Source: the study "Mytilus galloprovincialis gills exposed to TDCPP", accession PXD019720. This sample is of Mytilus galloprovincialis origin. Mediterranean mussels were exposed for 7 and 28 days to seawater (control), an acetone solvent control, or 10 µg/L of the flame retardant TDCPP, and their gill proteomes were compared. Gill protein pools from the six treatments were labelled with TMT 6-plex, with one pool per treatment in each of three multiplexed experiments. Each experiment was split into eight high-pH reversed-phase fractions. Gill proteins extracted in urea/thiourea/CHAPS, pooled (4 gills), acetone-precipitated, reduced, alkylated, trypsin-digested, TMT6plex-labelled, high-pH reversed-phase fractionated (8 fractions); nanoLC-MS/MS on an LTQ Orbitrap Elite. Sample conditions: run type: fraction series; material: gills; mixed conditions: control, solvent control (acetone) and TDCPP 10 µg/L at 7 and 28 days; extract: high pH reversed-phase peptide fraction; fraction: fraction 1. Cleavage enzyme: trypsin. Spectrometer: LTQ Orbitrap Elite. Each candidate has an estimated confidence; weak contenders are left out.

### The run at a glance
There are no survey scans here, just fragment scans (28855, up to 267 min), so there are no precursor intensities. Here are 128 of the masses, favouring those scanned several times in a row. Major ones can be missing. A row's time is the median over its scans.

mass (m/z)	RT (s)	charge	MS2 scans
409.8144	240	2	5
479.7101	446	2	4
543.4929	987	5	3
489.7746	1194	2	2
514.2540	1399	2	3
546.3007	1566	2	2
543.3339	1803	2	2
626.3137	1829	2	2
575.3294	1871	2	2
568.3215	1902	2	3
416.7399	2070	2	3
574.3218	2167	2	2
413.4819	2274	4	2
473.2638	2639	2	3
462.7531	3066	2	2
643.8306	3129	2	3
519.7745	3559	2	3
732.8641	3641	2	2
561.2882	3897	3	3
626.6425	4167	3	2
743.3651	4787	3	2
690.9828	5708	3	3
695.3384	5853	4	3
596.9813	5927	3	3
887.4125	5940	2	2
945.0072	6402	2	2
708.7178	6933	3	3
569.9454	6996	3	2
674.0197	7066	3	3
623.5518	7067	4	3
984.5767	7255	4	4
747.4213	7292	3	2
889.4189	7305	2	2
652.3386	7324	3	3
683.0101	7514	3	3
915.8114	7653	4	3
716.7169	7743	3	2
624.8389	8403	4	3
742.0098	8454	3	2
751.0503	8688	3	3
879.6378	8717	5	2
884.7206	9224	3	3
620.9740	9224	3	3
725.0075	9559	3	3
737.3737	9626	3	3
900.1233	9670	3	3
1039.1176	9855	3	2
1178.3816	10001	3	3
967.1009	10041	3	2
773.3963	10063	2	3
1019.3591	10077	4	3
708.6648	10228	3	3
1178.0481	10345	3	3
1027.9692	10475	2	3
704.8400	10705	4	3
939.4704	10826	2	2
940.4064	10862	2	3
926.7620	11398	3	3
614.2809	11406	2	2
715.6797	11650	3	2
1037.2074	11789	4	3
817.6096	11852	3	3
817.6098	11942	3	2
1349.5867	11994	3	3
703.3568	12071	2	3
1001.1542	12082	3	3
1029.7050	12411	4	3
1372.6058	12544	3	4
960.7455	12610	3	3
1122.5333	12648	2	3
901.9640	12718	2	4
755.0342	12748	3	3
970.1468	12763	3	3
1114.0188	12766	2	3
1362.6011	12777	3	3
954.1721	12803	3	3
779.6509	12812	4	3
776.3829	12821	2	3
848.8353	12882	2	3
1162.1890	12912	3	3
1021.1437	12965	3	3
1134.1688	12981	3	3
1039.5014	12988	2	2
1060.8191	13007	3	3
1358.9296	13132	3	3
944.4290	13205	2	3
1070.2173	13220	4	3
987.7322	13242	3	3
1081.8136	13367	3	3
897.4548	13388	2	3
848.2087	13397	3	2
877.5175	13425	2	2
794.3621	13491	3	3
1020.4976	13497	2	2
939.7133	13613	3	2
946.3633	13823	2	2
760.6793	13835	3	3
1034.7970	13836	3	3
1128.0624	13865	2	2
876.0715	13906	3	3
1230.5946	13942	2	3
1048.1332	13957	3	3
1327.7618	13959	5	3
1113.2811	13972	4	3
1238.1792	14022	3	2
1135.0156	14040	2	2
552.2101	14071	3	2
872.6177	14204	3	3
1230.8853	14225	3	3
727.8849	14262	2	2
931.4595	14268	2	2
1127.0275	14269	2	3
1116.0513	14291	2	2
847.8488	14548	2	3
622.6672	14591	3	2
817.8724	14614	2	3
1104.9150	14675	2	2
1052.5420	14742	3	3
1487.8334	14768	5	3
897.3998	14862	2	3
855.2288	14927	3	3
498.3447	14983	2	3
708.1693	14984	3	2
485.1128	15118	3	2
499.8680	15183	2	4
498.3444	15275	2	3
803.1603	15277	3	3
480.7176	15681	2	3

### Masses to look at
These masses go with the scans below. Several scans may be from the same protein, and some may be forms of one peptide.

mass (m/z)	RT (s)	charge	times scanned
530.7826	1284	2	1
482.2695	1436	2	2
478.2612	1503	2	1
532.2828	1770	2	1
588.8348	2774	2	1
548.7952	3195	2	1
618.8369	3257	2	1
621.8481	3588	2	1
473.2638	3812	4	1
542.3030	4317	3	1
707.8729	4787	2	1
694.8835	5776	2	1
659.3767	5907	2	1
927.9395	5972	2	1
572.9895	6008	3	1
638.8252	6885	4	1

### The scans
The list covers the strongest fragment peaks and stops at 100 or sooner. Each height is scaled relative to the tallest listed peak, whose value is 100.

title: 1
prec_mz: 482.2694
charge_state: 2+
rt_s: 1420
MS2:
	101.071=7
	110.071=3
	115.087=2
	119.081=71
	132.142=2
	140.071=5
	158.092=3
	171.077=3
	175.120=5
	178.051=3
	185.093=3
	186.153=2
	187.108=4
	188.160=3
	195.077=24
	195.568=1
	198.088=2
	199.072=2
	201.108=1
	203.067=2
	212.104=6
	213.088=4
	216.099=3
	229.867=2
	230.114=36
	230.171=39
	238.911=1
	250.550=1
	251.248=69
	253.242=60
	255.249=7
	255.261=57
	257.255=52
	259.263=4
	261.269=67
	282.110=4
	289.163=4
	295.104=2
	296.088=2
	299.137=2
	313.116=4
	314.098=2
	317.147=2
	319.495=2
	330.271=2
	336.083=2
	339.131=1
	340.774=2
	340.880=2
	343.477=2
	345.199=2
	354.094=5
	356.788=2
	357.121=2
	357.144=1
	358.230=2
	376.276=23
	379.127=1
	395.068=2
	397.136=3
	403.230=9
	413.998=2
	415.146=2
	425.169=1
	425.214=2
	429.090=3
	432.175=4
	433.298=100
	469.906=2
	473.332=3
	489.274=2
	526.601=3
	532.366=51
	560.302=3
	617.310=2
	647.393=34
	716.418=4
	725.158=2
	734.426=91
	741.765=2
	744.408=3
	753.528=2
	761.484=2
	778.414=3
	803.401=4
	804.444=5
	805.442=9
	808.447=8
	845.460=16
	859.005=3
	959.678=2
Identified fragments: imm Q = 101.071, b2-H2O = 212.104, b2-NH3 = 213.088, b2 = 230.114, intact tag = 230.171, b3-H2O = 299.137, b3 = 317.147, y1 = 376.276, b4-NH3 = 415.146, b4 = 432.175, y2 = 433.298, y3 = 532.366, y4 = 647.393, y5-H2O = 716.418, y5 = 734.426, y6-NH3 = 845.460
Putative IDs:
  TQSDVGK(+229.16) - firm, 98%

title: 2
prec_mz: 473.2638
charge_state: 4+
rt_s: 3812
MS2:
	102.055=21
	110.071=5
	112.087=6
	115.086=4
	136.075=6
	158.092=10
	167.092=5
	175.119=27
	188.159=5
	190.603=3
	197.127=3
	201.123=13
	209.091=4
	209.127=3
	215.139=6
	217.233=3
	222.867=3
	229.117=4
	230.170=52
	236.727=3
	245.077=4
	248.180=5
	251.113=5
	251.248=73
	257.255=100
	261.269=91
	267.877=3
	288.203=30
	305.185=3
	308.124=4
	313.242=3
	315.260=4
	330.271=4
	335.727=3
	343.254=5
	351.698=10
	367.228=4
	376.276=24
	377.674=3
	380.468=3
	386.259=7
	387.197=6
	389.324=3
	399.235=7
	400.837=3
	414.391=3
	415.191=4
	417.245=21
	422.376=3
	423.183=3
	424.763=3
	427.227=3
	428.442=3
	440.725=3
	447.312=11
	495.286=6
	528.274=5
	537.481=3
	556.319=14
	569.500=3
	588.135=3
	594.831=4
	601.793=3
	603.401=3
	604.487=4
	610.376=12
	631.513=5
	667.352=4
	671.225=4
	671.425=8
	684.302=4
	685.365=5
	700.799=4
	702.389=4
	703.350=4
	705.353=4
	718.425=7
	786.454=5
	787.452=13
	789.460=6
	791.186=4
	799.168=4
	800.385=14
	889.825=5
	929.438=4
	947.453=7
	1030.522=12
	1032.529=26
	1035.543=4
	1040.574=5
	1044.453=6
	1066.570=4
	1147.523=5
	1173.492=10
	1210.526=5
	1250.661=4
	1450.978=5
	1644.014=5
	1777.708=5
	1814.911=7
Identified fragments: imm E = 102.055, imm R-NH3 = 112.087, y1-NH3 = 158.092, y1 = 175.119, y3 2+ = 209.127, intact tag = 230.170, y2 = 288.203, a1 = 315.260, b1 = 343.254, y5 2+ = 351.698, y3-H2O = 399.235, y3 = 417.245, y4-NH3 = 556.319, b6 2+ = 594.831, y5-NH3 = 685.365, y5 = 702.389, y6-NH3 = 800.385, y7-NH3 = 929.438, y8-NH3 = 1044.453, y9-NH3 = 1173.492
Putative IDs:
  (+229.16)-LK(+229.16)EDEDERELR - good, 85%

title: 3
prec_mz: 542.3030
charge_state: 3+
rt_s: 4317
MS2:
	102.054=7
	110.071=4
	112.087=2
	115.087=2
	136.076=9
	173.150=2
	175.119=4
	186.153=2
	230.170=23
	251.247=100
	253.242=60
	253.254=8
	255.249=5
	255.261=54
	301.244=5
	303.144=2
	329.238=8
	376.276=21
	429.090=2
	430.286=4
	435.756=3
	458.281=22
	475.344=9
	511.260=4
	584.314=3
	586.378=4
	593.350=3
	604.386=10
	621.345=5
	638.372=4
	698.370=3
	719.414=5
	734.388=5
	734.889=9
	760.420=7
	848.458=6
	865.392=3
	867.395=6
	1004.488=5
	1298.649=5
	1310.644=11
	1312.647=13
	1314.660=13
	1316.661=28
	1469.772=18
Identified fragments: imm E = 102.054, imm R-NH3 = 112.087, imm Y = 136.076, intact tag = 230.170, a1 = 301.244, b1 = 329.238, y1 = 376.276, a2 = 430.286, b2 = 458.281, y2 = 475.344, b6 2+ = 511.260, y7 2+ = 584.314, y3-H2O = 586.378, a3 = 593.350, y3 = 604.386, b3 = 621.345, y4 = 719.414, b4-NH3 = 760.420, y5 = 848.458, b6-NH3 = 1004.488
Putative IDs:
  (+229.16)-VEYREDEVK(+229.16) - firm, 99%

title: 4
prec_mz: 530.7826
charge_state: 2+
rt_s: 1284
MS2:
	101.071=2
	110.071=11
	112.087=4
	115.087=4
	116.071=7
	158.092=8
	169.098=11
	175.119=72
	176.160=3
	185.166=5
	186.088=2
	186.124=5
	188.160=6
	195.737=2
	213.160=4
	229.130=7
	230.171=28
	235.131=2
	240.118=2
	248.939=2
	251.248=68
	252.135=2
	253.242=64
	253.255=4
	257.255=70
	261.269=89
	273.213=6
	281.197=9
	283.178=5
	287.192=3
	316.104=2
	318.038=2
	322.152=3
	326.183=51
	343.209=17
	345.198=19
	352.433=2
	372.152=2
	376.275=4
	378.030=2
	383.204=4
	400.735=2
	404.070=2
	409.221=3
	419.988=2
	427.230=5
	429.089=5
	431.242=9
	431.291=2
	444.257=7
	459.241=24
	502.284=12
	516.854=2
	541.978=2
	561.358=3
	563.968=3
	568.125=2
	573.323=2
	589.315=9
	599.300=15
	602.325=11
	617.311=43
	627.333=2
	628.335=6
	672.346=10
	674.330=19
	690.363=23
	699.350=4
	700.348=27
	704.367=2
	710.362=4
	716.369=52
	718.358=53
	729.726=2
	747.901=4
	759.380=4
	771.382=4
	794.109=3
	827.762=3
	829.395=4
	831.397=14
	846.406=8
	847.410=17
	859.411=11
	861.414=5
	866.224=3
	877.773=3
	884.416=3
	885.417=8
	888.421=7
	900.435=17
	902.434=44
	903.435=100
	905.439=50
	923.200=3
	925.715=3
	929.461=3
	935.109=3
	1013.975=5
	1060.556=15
Identified fragments: imm R-NH3 = 112.087, y1-NH3 = 158.092, y1 = 175.119, y2-NH3 = 229.130, intact tag = 230.171, y3-NH3 = 326.183, y3 = 343.209, b1 = 345.198, y4-NH3 = 427.230, a2 = 431.242, y4 = 444.257, b2 = 459.241, a3 = 502.284, a4 = 589.315, b4-H2O = 599.300, y6 = 602.325, b4 = 617.311, a5 = 690.363, y7-NH3 = 699.350, b5-H2O = 700.348, y7 = 716.369, b5 = 718.358, prec = 1060.556
Putative IDs:
  (+229.16)-DNASTPAR - good, 95%

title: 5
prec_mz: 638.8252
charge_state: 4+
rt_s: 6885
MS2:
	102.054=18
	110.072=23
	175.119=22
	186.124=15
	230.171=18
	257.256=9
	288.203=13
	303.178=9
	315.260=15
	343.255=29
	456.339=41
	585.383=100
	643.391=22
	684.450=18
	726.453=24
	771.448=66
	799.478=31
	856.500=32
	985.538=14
Identified fragments: imm E = 102.054, imm H = 110.072, y1 = 175.119, intact tag = 230.171, y2 = 303.178, a1 = 315.260, b1 = 343.255, b2 = 456.339, b3 = 585.383, y5 = 643.391, b4 = 684.450, y6 = 771.448, b5 = 799.478, b6 = 856.500, b7 = 985.538
Putative IDs:
  (+229.16)-IIEVN(+0.98)GENVEDDSHQQVIQR - firm, 99%

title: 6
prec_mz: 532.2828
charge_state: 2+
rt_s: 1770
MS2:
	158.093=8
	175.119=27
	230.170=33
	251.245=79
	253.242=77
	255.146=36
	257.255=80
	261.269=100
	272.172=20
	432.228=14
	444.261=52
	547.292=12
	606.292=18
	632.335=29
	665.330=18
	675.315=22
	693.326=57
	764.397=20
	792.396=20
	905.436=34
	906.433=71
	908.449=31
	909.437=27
Identified fragments: y1-NH3 = 158.093, y1 = 175.119, intact tag = 230.170, y2-NH3 = 255.146, y2 = 272.172, b2 = 432.228, b4 = 606.292, y6 = 632.335, a5 = 665.330, b5-H2O = 675.315, b5 = 693.326, a6 = 764.397, b6 = 792.396
Putative IDs:
  (+229.16)-SDSSSVPR - firm, 99%

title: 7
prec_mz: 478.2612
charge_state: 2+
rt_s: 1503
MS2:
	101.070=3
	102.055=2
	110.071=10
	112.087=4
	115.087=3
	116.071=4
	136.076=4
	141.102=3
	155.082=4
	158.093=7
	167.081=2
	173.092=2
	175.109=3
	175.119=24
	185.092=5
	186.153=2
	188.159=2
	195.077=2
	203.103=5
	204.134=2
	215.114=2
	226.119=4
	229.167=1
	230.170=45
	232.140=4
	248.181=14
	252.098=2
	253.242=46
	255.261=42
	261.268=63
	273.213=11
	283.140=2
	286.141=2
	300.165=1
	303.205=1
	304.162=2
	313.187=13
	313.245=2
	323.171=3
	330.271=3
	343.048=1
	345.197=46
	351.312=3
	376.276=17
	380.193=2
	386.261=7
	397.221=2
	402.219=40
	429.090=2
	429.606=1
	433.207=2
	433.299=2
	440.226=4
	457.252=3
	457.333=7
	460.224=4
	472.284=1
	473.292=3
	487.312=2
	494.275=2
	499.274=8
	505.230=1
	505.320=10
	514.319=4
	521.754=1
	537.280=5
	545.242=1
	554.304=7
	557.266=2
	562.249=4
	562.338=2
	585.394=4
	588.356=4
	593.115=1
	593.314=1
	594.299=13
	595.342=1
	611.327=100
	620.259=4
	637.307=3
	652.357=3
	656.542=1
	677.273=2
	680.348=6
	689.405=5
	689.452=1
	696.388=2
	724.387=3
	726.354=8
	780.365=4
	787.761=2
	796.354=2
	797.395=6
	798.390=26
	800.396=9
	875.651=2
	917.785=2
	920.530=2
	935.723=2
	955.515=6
Identified fragments: imm Q = 101.070, imm R-NH3 = 112.087, y1-NH3 = 158.093, y1 = 175.119, y2-NH3 = 215.114, intact tag = 230.170, y2 = 232.140, int PQG = 283.140, int PPQ = 323.171, b1 = 345.197, int GPPQ = 380.193, b2 = 402.219, y4-NH3 = 440.226, y4 = 457.252, b3 = 499.274, y5-NH3 = 537.280, y5 = 554.304, y6-NH3 = 594.299, y6 = 611.327, a5 = 696.388, b5 = 724.387, prec = 955.515
Putative IDs:
  (+229.16)-N(+0.98)GPPQGR - firm, 98%

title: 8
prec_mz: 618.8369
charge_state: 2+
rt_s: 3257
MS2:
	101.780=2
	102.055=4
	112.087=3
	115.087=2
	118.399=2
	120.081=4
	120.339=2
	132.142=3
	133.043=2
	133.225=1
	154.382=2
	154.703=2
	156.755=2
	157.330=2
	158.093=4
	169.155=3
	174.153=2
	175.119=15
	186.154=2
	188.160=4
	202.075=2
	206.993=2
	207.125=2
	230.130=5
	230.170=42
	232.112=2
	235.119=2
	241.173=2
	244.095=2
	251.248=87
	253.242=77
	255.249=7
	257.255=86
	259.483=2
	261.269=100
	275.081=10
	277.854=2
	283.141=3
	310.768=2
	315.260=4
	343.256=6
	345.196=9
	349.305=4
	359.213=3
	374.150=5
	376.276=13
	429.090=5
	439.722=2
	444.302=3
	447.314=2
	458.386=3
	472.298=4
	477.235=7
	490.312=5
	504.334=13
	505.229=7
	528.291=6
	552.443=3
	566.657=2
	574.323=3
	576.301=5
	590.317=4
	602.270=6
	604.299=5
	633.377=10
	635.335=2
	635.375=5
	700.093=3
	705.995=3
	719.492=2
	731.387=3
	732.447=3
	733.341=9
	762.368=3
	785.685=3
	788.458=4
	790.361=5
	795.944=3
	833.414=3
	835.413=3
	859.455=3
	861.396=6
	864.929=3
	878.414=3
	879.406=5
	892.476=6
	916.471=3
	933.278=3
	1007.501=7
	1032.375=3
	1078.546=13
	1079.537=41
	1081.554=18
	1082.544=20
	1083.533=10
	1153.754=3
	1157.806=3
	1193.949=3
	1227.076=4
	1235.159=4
Identified fragments: imm E = 102.055, imm C(cam) = 133.043, intact tag = 230.170, b1 = 345.196, y1 = 376.276, y2 = 447.314, a2 = 477.235, y3 = 504.334, b2 = 505.229, a3 = 576.301, b3 = 604.299, y4 = 633.377, y5 = 732.447, b4 = 733.341, a5 = 762.368, b5 = 790.361, b6 = 861.396, y6 = 892.476
Putative IDs:
  (+229.16)-DC(+57.02)VEGAK(+229.16) - good, 90%

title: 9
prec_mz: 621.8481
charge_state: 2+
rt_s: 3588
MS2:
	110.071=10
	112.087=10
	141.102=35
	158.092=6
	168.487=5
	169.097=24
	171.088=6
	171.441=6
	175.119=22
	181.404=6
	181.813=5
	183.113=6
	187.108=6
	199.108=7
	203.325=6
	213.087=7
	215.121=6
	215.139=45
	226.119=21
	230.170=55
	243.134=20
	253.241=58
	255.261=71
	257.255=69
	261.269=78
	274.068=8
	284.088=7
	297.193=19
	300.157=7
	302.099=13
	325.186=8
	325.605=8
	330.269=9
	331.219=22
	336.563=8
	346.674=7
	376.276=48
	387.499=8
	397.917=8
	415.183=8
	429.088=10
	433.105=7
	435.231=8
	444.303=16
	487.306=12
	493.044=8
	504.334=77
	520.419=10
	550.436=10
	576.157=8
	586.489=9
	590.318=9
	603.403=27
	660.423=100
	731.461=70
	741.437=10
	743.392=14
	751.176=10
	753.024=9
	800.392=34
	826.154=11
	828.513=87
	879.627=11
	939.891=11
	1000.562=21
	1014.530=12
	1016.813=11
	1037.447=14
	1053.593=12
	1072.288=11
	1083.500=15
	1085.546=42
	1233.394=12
Identified fragments: a2 = 215.139, int PAG = 226.119, intact tag = 230.170, b2 = 243.134, int EGD-H2O = 284.088, b3 = 300.157, int EGD = 302.099, int PAGV = 325.186, y1 = 376.276, b4 = 415.183, y2-NH3 = 487.306, y2 = 504.334, y3 = 603.403, y4 = 660.423, y5 = 731.461, y6 = 828.513, y8 = 1000.562
Putative IDs:
  IEGDPAGVQK(+229.16) - firm, 99%

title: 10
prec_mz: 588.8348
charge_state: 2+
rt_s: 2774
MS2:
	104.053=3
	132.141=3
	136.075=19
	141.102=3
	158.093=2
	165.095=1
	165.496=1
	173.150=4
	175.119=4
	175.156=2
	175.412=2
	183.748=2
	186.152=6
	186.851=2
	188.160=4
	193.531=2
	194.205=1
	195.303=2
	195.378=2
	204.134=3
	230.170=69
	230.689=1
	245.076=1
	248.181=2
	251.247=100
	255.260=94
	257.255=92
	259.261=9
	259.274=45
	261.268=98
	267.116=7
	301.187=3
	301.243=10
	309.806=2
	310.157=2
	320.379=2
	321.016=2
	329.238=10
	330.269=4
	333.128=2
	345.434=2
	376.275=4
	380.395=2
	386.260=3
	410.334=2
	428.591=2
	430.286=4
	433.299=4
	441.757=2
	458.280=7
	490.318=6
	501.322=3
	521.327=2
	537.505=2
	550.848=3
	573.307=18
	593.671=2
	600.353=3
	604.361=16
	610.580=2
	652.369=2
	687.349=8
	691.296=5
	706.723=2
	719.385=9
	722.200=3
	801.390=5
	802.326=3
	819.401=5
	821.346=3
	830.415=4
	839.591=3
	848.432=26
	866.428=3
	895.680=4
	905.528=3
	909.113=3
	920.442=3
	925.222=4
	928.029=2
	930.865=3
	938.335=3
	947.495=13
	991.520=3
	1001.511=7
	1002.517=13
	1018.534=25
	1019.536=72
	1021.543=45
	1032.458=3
Identified fragments: intact tag = 230.170, a1 = 301.243, b1 = 329.238, y1 = 376.275, a2 = 430.286, y2 = 433.299, b2 = 458.280, y3 = 490.318, b3 = 573.307, y4 = 604.361, b4 = 687.349, y5 = 719.385, b6 = 801.390, y6-H2O = 830.415, y6 = 848.432
Putative IDs:
  (+229.16)-VEDNGGK(+229.16) - good, 90%

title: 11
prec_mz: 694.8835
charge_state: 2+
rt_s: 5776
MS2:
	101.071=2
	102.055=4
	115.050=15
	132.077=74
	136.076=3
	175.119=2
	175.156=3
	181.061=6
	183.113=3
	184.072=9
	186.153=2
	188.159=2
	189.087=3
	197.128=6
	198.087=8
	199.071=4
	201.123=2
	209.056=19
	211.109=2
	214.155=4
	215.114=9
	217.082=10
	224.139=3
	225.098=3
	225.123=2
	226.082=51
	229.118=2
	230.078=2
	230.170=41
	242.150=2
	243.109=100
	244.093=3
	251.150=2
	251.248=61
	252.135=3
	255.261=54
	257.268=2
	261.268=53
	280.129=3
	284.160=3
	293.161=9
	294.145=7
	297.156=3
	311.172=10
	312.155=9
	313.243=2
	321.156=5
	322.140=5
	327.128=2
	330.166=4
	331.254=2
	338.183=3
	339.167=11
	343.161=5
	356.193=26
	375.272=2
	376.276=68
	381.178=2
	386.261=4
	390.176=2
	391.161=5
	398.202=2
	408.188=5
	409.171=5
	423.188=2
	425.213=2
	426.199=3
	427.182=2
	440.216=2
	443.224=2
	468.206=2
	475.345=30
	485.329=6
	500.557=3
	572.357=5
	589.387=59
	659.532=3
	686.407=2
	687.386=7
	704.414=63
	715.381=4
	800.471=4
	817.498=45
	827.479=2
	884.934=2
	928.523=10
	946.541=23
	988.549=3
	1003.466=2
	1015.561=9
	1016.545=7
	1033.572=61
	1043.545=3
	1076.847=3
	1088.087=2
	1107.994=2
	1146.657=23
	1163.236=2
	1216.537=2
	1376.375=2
Identified fragments: imm Q = 101.071, imm E = 102.055, int LS-H2O = 183.113, int SE-CO = 189.087, int SE-H2O = 199.071, int LS = 201.123, int QL-CO = 214.155, a2 = 215.114, int SE = 217.082, b2-H2O = 225.098, b2-NH3 = 226.082, int LD = 229.118, int DN = 230.078, intact tag = 230.170, int QL = 242.150, b2 = 243.109, int LSE-H2O = 312.155, int LSE = 330.166, b3-H2O = 338.183, b3-NH3 = 339.167, int LDN = 343.161, b3 = 356.193, y1 = 376.276, b4-H2O = 425.213, b4-NH3 = 426.199, b4 = 443.224, y2 = 475.345, y3-NH3 = 572.357, y3 = 589.387, y4-H2O = 686.407, y4-NH3 = 687.386, y4 = 704.414, y5-NH3 = 800.471, y5 = 817.498, y6-H2O = 928.523, y6 = 946.541, y7-H2O = 1015.561, y7-NH3 = 1016.545, y7 = 1033.572, y8 = 1146.657
Putative IDs:
  NQLSELDNVK(+229.16) - firm, 99%

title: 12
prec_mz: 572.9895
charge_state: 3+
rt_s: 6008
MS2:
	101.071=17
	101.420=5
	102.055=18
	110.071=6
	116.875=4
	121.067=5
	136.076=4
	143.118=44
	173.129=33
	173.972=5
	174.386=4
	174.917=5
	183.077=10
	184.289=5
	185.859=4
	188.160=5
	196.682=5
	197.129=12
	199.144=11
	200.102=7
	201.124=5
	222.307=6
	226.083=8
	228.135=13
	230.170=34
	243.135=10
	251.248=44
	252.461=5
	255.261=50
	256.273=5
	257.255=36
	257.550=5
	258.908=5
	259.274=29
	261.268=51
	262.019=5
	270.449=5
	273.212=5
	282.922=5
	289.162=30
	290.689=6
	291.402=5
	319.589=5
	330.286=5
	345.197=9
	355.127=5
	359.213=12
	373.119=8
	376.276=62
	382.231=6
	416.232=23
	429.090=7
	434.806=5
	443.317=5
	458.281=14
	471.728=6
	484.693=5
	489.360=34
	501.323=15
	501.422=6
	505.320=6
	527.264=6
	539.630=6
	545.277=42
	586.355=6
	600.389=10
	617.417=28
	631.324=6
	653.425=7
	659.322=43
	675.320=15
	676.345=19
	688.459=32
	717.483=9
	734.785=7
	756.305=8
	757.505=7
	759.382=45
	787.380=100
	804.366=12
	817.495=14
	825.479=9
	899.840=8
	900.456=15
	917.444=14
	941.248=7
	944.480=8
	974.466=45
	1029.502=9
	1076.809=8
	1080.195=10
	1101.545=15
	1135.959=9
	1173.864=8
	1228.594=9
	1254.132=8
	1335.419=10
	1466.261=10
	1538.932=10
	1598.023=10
Identified fragments: imm Q = 101.071, imm E = 102.055, intact tag = 230.170, y1 = 376.276, b2 = 416.232, y2 = 489.360, b3-H2O = 527.264, b3 = 545.277, y3-NH3 = 600.389, y3 = 617.417, a4 = 631.324, b4 = 659.322, y4 = 688.459, a5 = 759.382, b5 = 787.380, y5 = 817.495, b6 = 900.456, b7 = 1029.502, b9 = 1228.594
Putative IDs:
  (+229.16)-GEENQIEAQIK(+229.16) - firm, 98%

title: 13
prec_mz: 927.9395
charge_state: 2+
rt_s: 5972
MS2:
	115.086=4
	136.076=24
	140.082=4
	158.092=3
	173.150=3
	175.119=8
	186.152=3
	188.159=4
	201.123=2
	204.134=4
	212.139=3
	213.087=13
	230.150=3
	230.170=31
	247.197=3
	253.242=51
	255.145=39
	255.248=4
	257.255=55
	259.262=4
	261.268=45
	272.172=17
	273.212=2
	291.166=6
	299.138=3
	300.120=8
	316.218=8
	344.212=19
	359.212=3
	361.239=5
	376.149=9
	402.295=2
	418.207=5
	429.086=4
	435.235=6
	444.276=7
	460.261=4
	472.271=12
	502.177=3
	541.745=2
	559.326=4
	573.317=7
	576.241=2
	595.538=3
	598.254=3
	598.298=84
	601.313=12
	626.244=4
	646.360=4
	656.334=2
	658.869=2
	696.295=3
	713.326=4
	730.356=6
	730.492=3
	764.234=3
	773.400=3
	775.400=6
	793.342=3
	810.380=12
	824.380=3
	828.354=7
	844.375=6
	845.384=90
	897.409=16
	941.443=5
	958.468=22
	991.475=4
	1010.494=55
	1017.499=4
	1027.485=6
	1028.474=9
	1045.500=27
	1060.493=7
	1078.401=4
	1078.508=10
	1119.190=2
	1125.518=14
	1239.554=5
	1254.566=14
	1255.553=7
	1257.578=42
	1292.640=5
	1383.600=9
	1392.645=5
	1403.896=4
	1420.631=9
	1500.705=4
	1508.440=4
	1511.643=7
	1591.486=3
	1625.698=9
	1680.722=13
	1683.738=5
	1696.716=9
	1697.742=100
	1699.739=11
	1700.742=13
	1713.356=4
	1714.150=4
Identified fragments: imm Y = 136.076, y1-NH3 = 158.092, y1 = 175.119, int IS = 201.123, int PD = 213.087, intact tag = 230.170, y2-NH3 = 255.145, y2 = 272.172, int SPD = 300.120, a1 = 316.218, b1 = 344.212, int PDY = 376.149, y3-NH3 = 418.207, y3 = 435.235, a2 = 444.276, b2 = 472.271, int QEED = 502.177, a3 = 573.317, y4 = 598.298, b3 = 601.313, y5-NH3 = 696.295, y5 = 713.326, b4 = 730.356, y6 = 810.380, b5-NH3 = 828.354, b5 = 845.384, y7 = 897.409, b6-NH3 = 941.443, b6 = 958.468, y8 = 1010.494, a7 = 1017.499, b7-H2O = 1027.485, b7-NH3 = 1028.474, b7 = 1045.500, y9 = 1125.518, y10 = 1254.566, b9 = 1257.578, y11 = 1383.600, a10 = 1392.645, b10 = 1420.631
Putative IDs:
  (+229.16)-NQEEDISPDYYPR - firm, 99%

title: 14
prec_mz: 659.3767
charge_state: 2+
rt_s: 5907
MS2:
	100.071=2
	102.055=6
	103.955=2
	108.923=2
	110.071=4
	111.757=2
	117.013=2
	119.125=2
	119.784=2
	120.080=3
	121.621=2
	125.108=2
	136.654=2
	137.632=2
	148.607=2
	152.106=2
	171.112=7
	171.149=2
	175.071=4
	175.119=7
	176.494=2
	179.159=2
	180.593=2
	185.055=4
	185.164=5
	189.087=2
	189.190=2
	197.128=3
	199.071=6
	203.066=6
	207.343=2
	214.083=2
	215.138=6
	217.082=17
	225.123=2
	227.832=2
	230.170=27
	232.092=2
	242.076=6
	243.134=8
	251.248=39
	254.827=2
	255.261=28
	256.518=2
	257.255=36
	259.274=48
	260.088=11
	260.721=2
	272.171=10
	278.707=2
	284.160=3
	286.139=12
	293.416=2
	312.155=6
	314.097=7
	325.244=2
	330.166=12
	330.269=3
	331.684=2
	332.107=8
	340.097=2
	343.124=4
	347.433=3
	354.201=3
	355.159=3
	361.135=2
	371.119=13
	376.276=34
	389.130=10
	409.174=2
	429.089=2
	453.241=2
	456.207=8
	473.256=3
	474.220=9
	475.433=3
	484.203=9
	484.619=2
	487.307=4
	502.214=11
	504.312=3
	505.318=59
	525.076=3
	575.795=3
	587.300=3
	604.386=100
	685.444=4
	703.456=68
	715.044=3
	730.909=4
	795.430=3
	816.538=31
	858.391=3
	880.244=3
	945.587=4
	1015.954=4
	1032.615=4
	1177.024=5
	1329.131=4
Identified fragments: imm E = 102.055, b2 = 171.112, int DS-CO = 175.071, int DS-H2O = 185.055, int SE-CO = 189.087, int SE-H2O = 199.071, int DS = 203.066, int EL-CO = 215.138, int SE = 217.082, int EL-H2O = 225.123, intact tag = 230.170, int GDS-H2O = 242.076, int EL = 243.134, int GDS = 260.088, b3 = 286.139, int SEL-H2O = 312.155, int DSE-H2O = 314.097, int SEL = 330.166, int DSE = 332.107, b4-H2O = 355.159, y1 = 376.276, int GDSE = 389.130, a5 = 474.220, b5-H2O = 484.203, y2-H2O = 487.307, b5 = 502.214, y2 = 505.318, y3 = 604.386, y4-H2O = 685.444, y4 = 703.456, b8-H2O = 795.430, y5 = 816.538, y6 = 945.587, y7 = 1032.615
Putative IDs:
  IGDSELVVEK(+229.16) - firm, 99%

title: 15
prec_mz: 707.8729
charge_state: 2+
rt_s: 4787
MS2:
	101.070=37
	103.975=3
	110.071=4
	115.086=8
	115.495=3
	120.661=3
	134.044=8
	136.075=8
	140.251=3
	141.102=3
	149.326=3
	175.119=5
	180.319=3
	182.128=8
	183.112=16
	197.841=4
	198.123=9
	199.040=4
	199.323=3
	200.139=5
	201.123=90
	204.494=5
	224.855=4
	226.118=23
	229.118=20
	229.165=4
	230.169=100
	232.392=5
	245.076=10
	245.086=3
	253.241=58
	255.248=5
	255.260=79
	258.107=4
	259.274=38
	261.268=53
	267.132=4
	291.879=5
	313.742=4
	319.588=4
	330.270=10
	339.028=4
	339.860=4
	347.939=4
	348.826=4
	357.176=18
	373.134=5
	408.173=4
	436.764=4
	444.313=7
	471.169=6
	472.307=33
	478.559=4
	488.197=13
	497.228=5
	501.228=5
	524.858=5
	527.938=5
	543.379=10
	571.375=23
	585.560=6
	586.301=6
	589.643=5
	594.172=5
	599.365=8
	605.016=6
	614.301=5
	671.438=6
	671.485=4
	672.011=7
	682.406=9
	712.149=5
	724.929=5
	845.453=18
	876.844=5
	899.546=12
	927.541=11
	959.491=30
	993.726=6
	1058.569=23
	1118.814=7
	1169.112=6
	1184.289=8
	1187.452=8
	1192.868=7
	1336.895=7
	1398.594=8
Identified fragments: imm Q = 101.070, y1 = 134.044, a2 = 201.123, b2 = 229.118, intact tag = 230.169, y2-H2O = 245.076, b3 = 357.176, y3-H2O = 373.134, y4-NH3 = 471.169, y4 = 488.197, int VNK(+229.16) = 571.375, y5 = 845.453, a6 = 899.546, b6 = 927.541, y6 = 959.491, y7 = 1058.569
Putative IDs:
  DLQVNK(+229.16)PQED - firm, 99%

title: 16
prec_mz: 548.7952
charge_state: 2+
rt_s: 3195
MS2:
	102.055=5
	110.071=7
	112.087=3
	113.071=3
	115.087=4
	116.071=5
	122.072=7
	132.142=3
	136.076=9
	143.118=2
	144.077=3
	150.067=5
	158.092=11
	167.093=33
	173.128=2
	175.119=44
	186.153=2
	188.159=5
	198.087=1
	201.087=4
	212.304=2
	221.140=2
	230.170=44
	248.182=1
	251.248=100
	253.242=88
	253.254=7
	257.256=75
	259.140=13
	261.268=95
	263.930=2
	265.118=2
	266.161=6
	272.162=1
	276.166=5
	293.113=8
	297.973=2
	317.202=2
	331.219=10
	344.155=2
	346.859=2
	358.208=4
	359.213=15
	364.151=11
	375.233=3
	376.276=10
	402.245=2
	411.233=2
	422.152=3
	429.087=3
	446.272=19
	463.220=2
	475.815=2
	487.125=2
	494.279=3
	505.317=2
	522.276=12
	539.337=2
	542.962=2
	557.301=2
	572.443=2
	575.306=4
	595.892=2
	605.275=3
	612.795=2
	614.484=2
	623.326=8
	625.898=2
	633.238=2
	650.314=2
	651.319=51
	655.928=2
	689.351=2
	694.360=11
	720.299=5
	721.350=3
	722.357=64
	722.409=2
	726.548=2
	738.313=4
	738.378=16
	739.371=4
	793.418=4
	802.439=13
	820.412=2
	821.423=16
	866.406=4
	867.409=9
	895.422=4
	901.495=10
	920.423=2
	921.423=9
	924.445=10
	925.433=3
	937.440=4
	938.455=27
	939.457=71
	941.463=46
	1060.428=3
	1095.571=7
Identified fragments: imm E = 102.055, imm R-NH3 = 112.087, imm Y = 136.076, y1-NH3 = 158.092, y1 = 175.119, intact tag = 230.170, y2-NH3 = 259.140, int AVT = 272.162, y2 = 276.166, a1 = 331.219, y3-NH3 = 358.208, b1 = 359.213, int YEA = 364.151, y3 = 375.233, y4 = 446.272, int YEAV = 463.220, a2 = 494.279, b2 = 522.276, y5-H2O = 557.301, a3 = 623.326, b3 = 651.319, a4 = 694.360, y6-NH3 = 721.350, b4 = 722.357, y6 = 738.378, b5 = 821.423
Putative IDs:
  (+229.16)-EYEAVTR - firm, 99%

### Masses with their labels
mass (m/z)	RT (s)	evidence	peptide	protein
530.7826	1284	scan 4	(+229.16)-DNASTPAR	Nucleolin (A0A8B6EPX2)
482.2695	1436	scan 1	TQSDVGK(+229.16)	Tektin (A0A8B6GHQ1)
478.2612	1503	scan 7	(+229.16)-N(+0.98)GPPQGR	Heterogeneous nuclear ribonucleoprotein G (A0A8B6DM48)
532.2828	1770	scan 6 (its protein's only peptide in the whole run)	(+229.16)-SDSSSVPR	Sec1 family domain-containing protein 1 (A0A8B6CFI8) (rests on one peptide)
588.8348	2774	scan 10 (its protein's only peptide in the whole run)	(+229.16)-VEDNGGK(+229.16)	Alpha-1,4 glucan phosphorylase (A0A8B6CW94) (rests on one peptide)
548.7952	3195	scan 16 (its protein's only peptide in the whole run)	(+229.16)-EYEAVTR	Cleavage stimulation factor subunit 3 (A0A8B6C9T3) (rests on one peptide)
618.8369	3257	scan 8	(+229.16)-DC(+57.02)VEGAK(+229.16)	K Homology domain-containing protein (A0A8B6CAW3)
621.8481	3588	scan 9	IEGDPAGVQK(+229.16)	K Homology domain-containing protein (A0A8B6CAW3)
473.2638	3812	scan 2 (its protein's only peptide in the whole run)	(+229.16)-LK(+229.16)EDEDERELR	Calmodulin (A0A8B6H905) (rests on one peptide)
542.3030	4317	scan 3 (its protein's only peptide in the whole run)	(+229.16)-VEYREDEVK(+229.16)	phenylalanine 4-monooxygenase (A0A8B6G0G5) (rests on one peptide)
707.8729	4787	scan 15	DLQVNK(+229.16)PQED	Plastin-3 (A0A8B6C763)
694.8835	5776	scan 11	NQLSELDNVK(+229.16)	Tektin (A0A8B6GHQ1)
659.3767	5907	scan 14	IGDSELVVEK(+229.16)	Nucleolin (A0A8B6EPX2)
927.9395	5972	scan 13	(+229.16)-NQEEDISPDYYPR	Na(+)/H(+) exchange regulatory cofactor NHE-RF1 (A0A8B6EU84)
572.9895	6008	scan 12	(+229.16)-GEENQIEAQIK(+229.16)	T-complex protein 1 subunit theta (A0A8B6CDY5)
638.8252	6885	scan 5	(+229.16)-IIEVN(+0.98)GENVEDDSHQQVIQR	Na(+)/H(+) exchange regulatory cofactor NHE-RF1 (A0A8B6EU84)

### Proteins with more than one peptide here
- Scans 1 and 11: 2 peptides of Tektin (MGAL_10B026084, A0A8B6GHQ1). These scans cover residues 121-130 and 190-196 of its 541 residues.
- Scans 4 and 14: 2 peptides of Nucleolin (MGAL_10B047439, A0A8B6EPX2). These scans cover residues 290-299 and 309-316 of its 569 residues.
- Scans 5 and 13: 2 peptides of Na(+)/H(+) exchange regulatory cofactor NHE-RF1 (MGAL_10B090183, A0A8B6EU84). These scans cover residues 323-335 and 383-402 of its 531 residues.
- Scans 8 and 9: 2 peptides of K Homology domain-containing protein (MGAL_10B007732, A0A8B6CAW3). These scans cover residues 473-482 and 844-850 of its 1268 residues.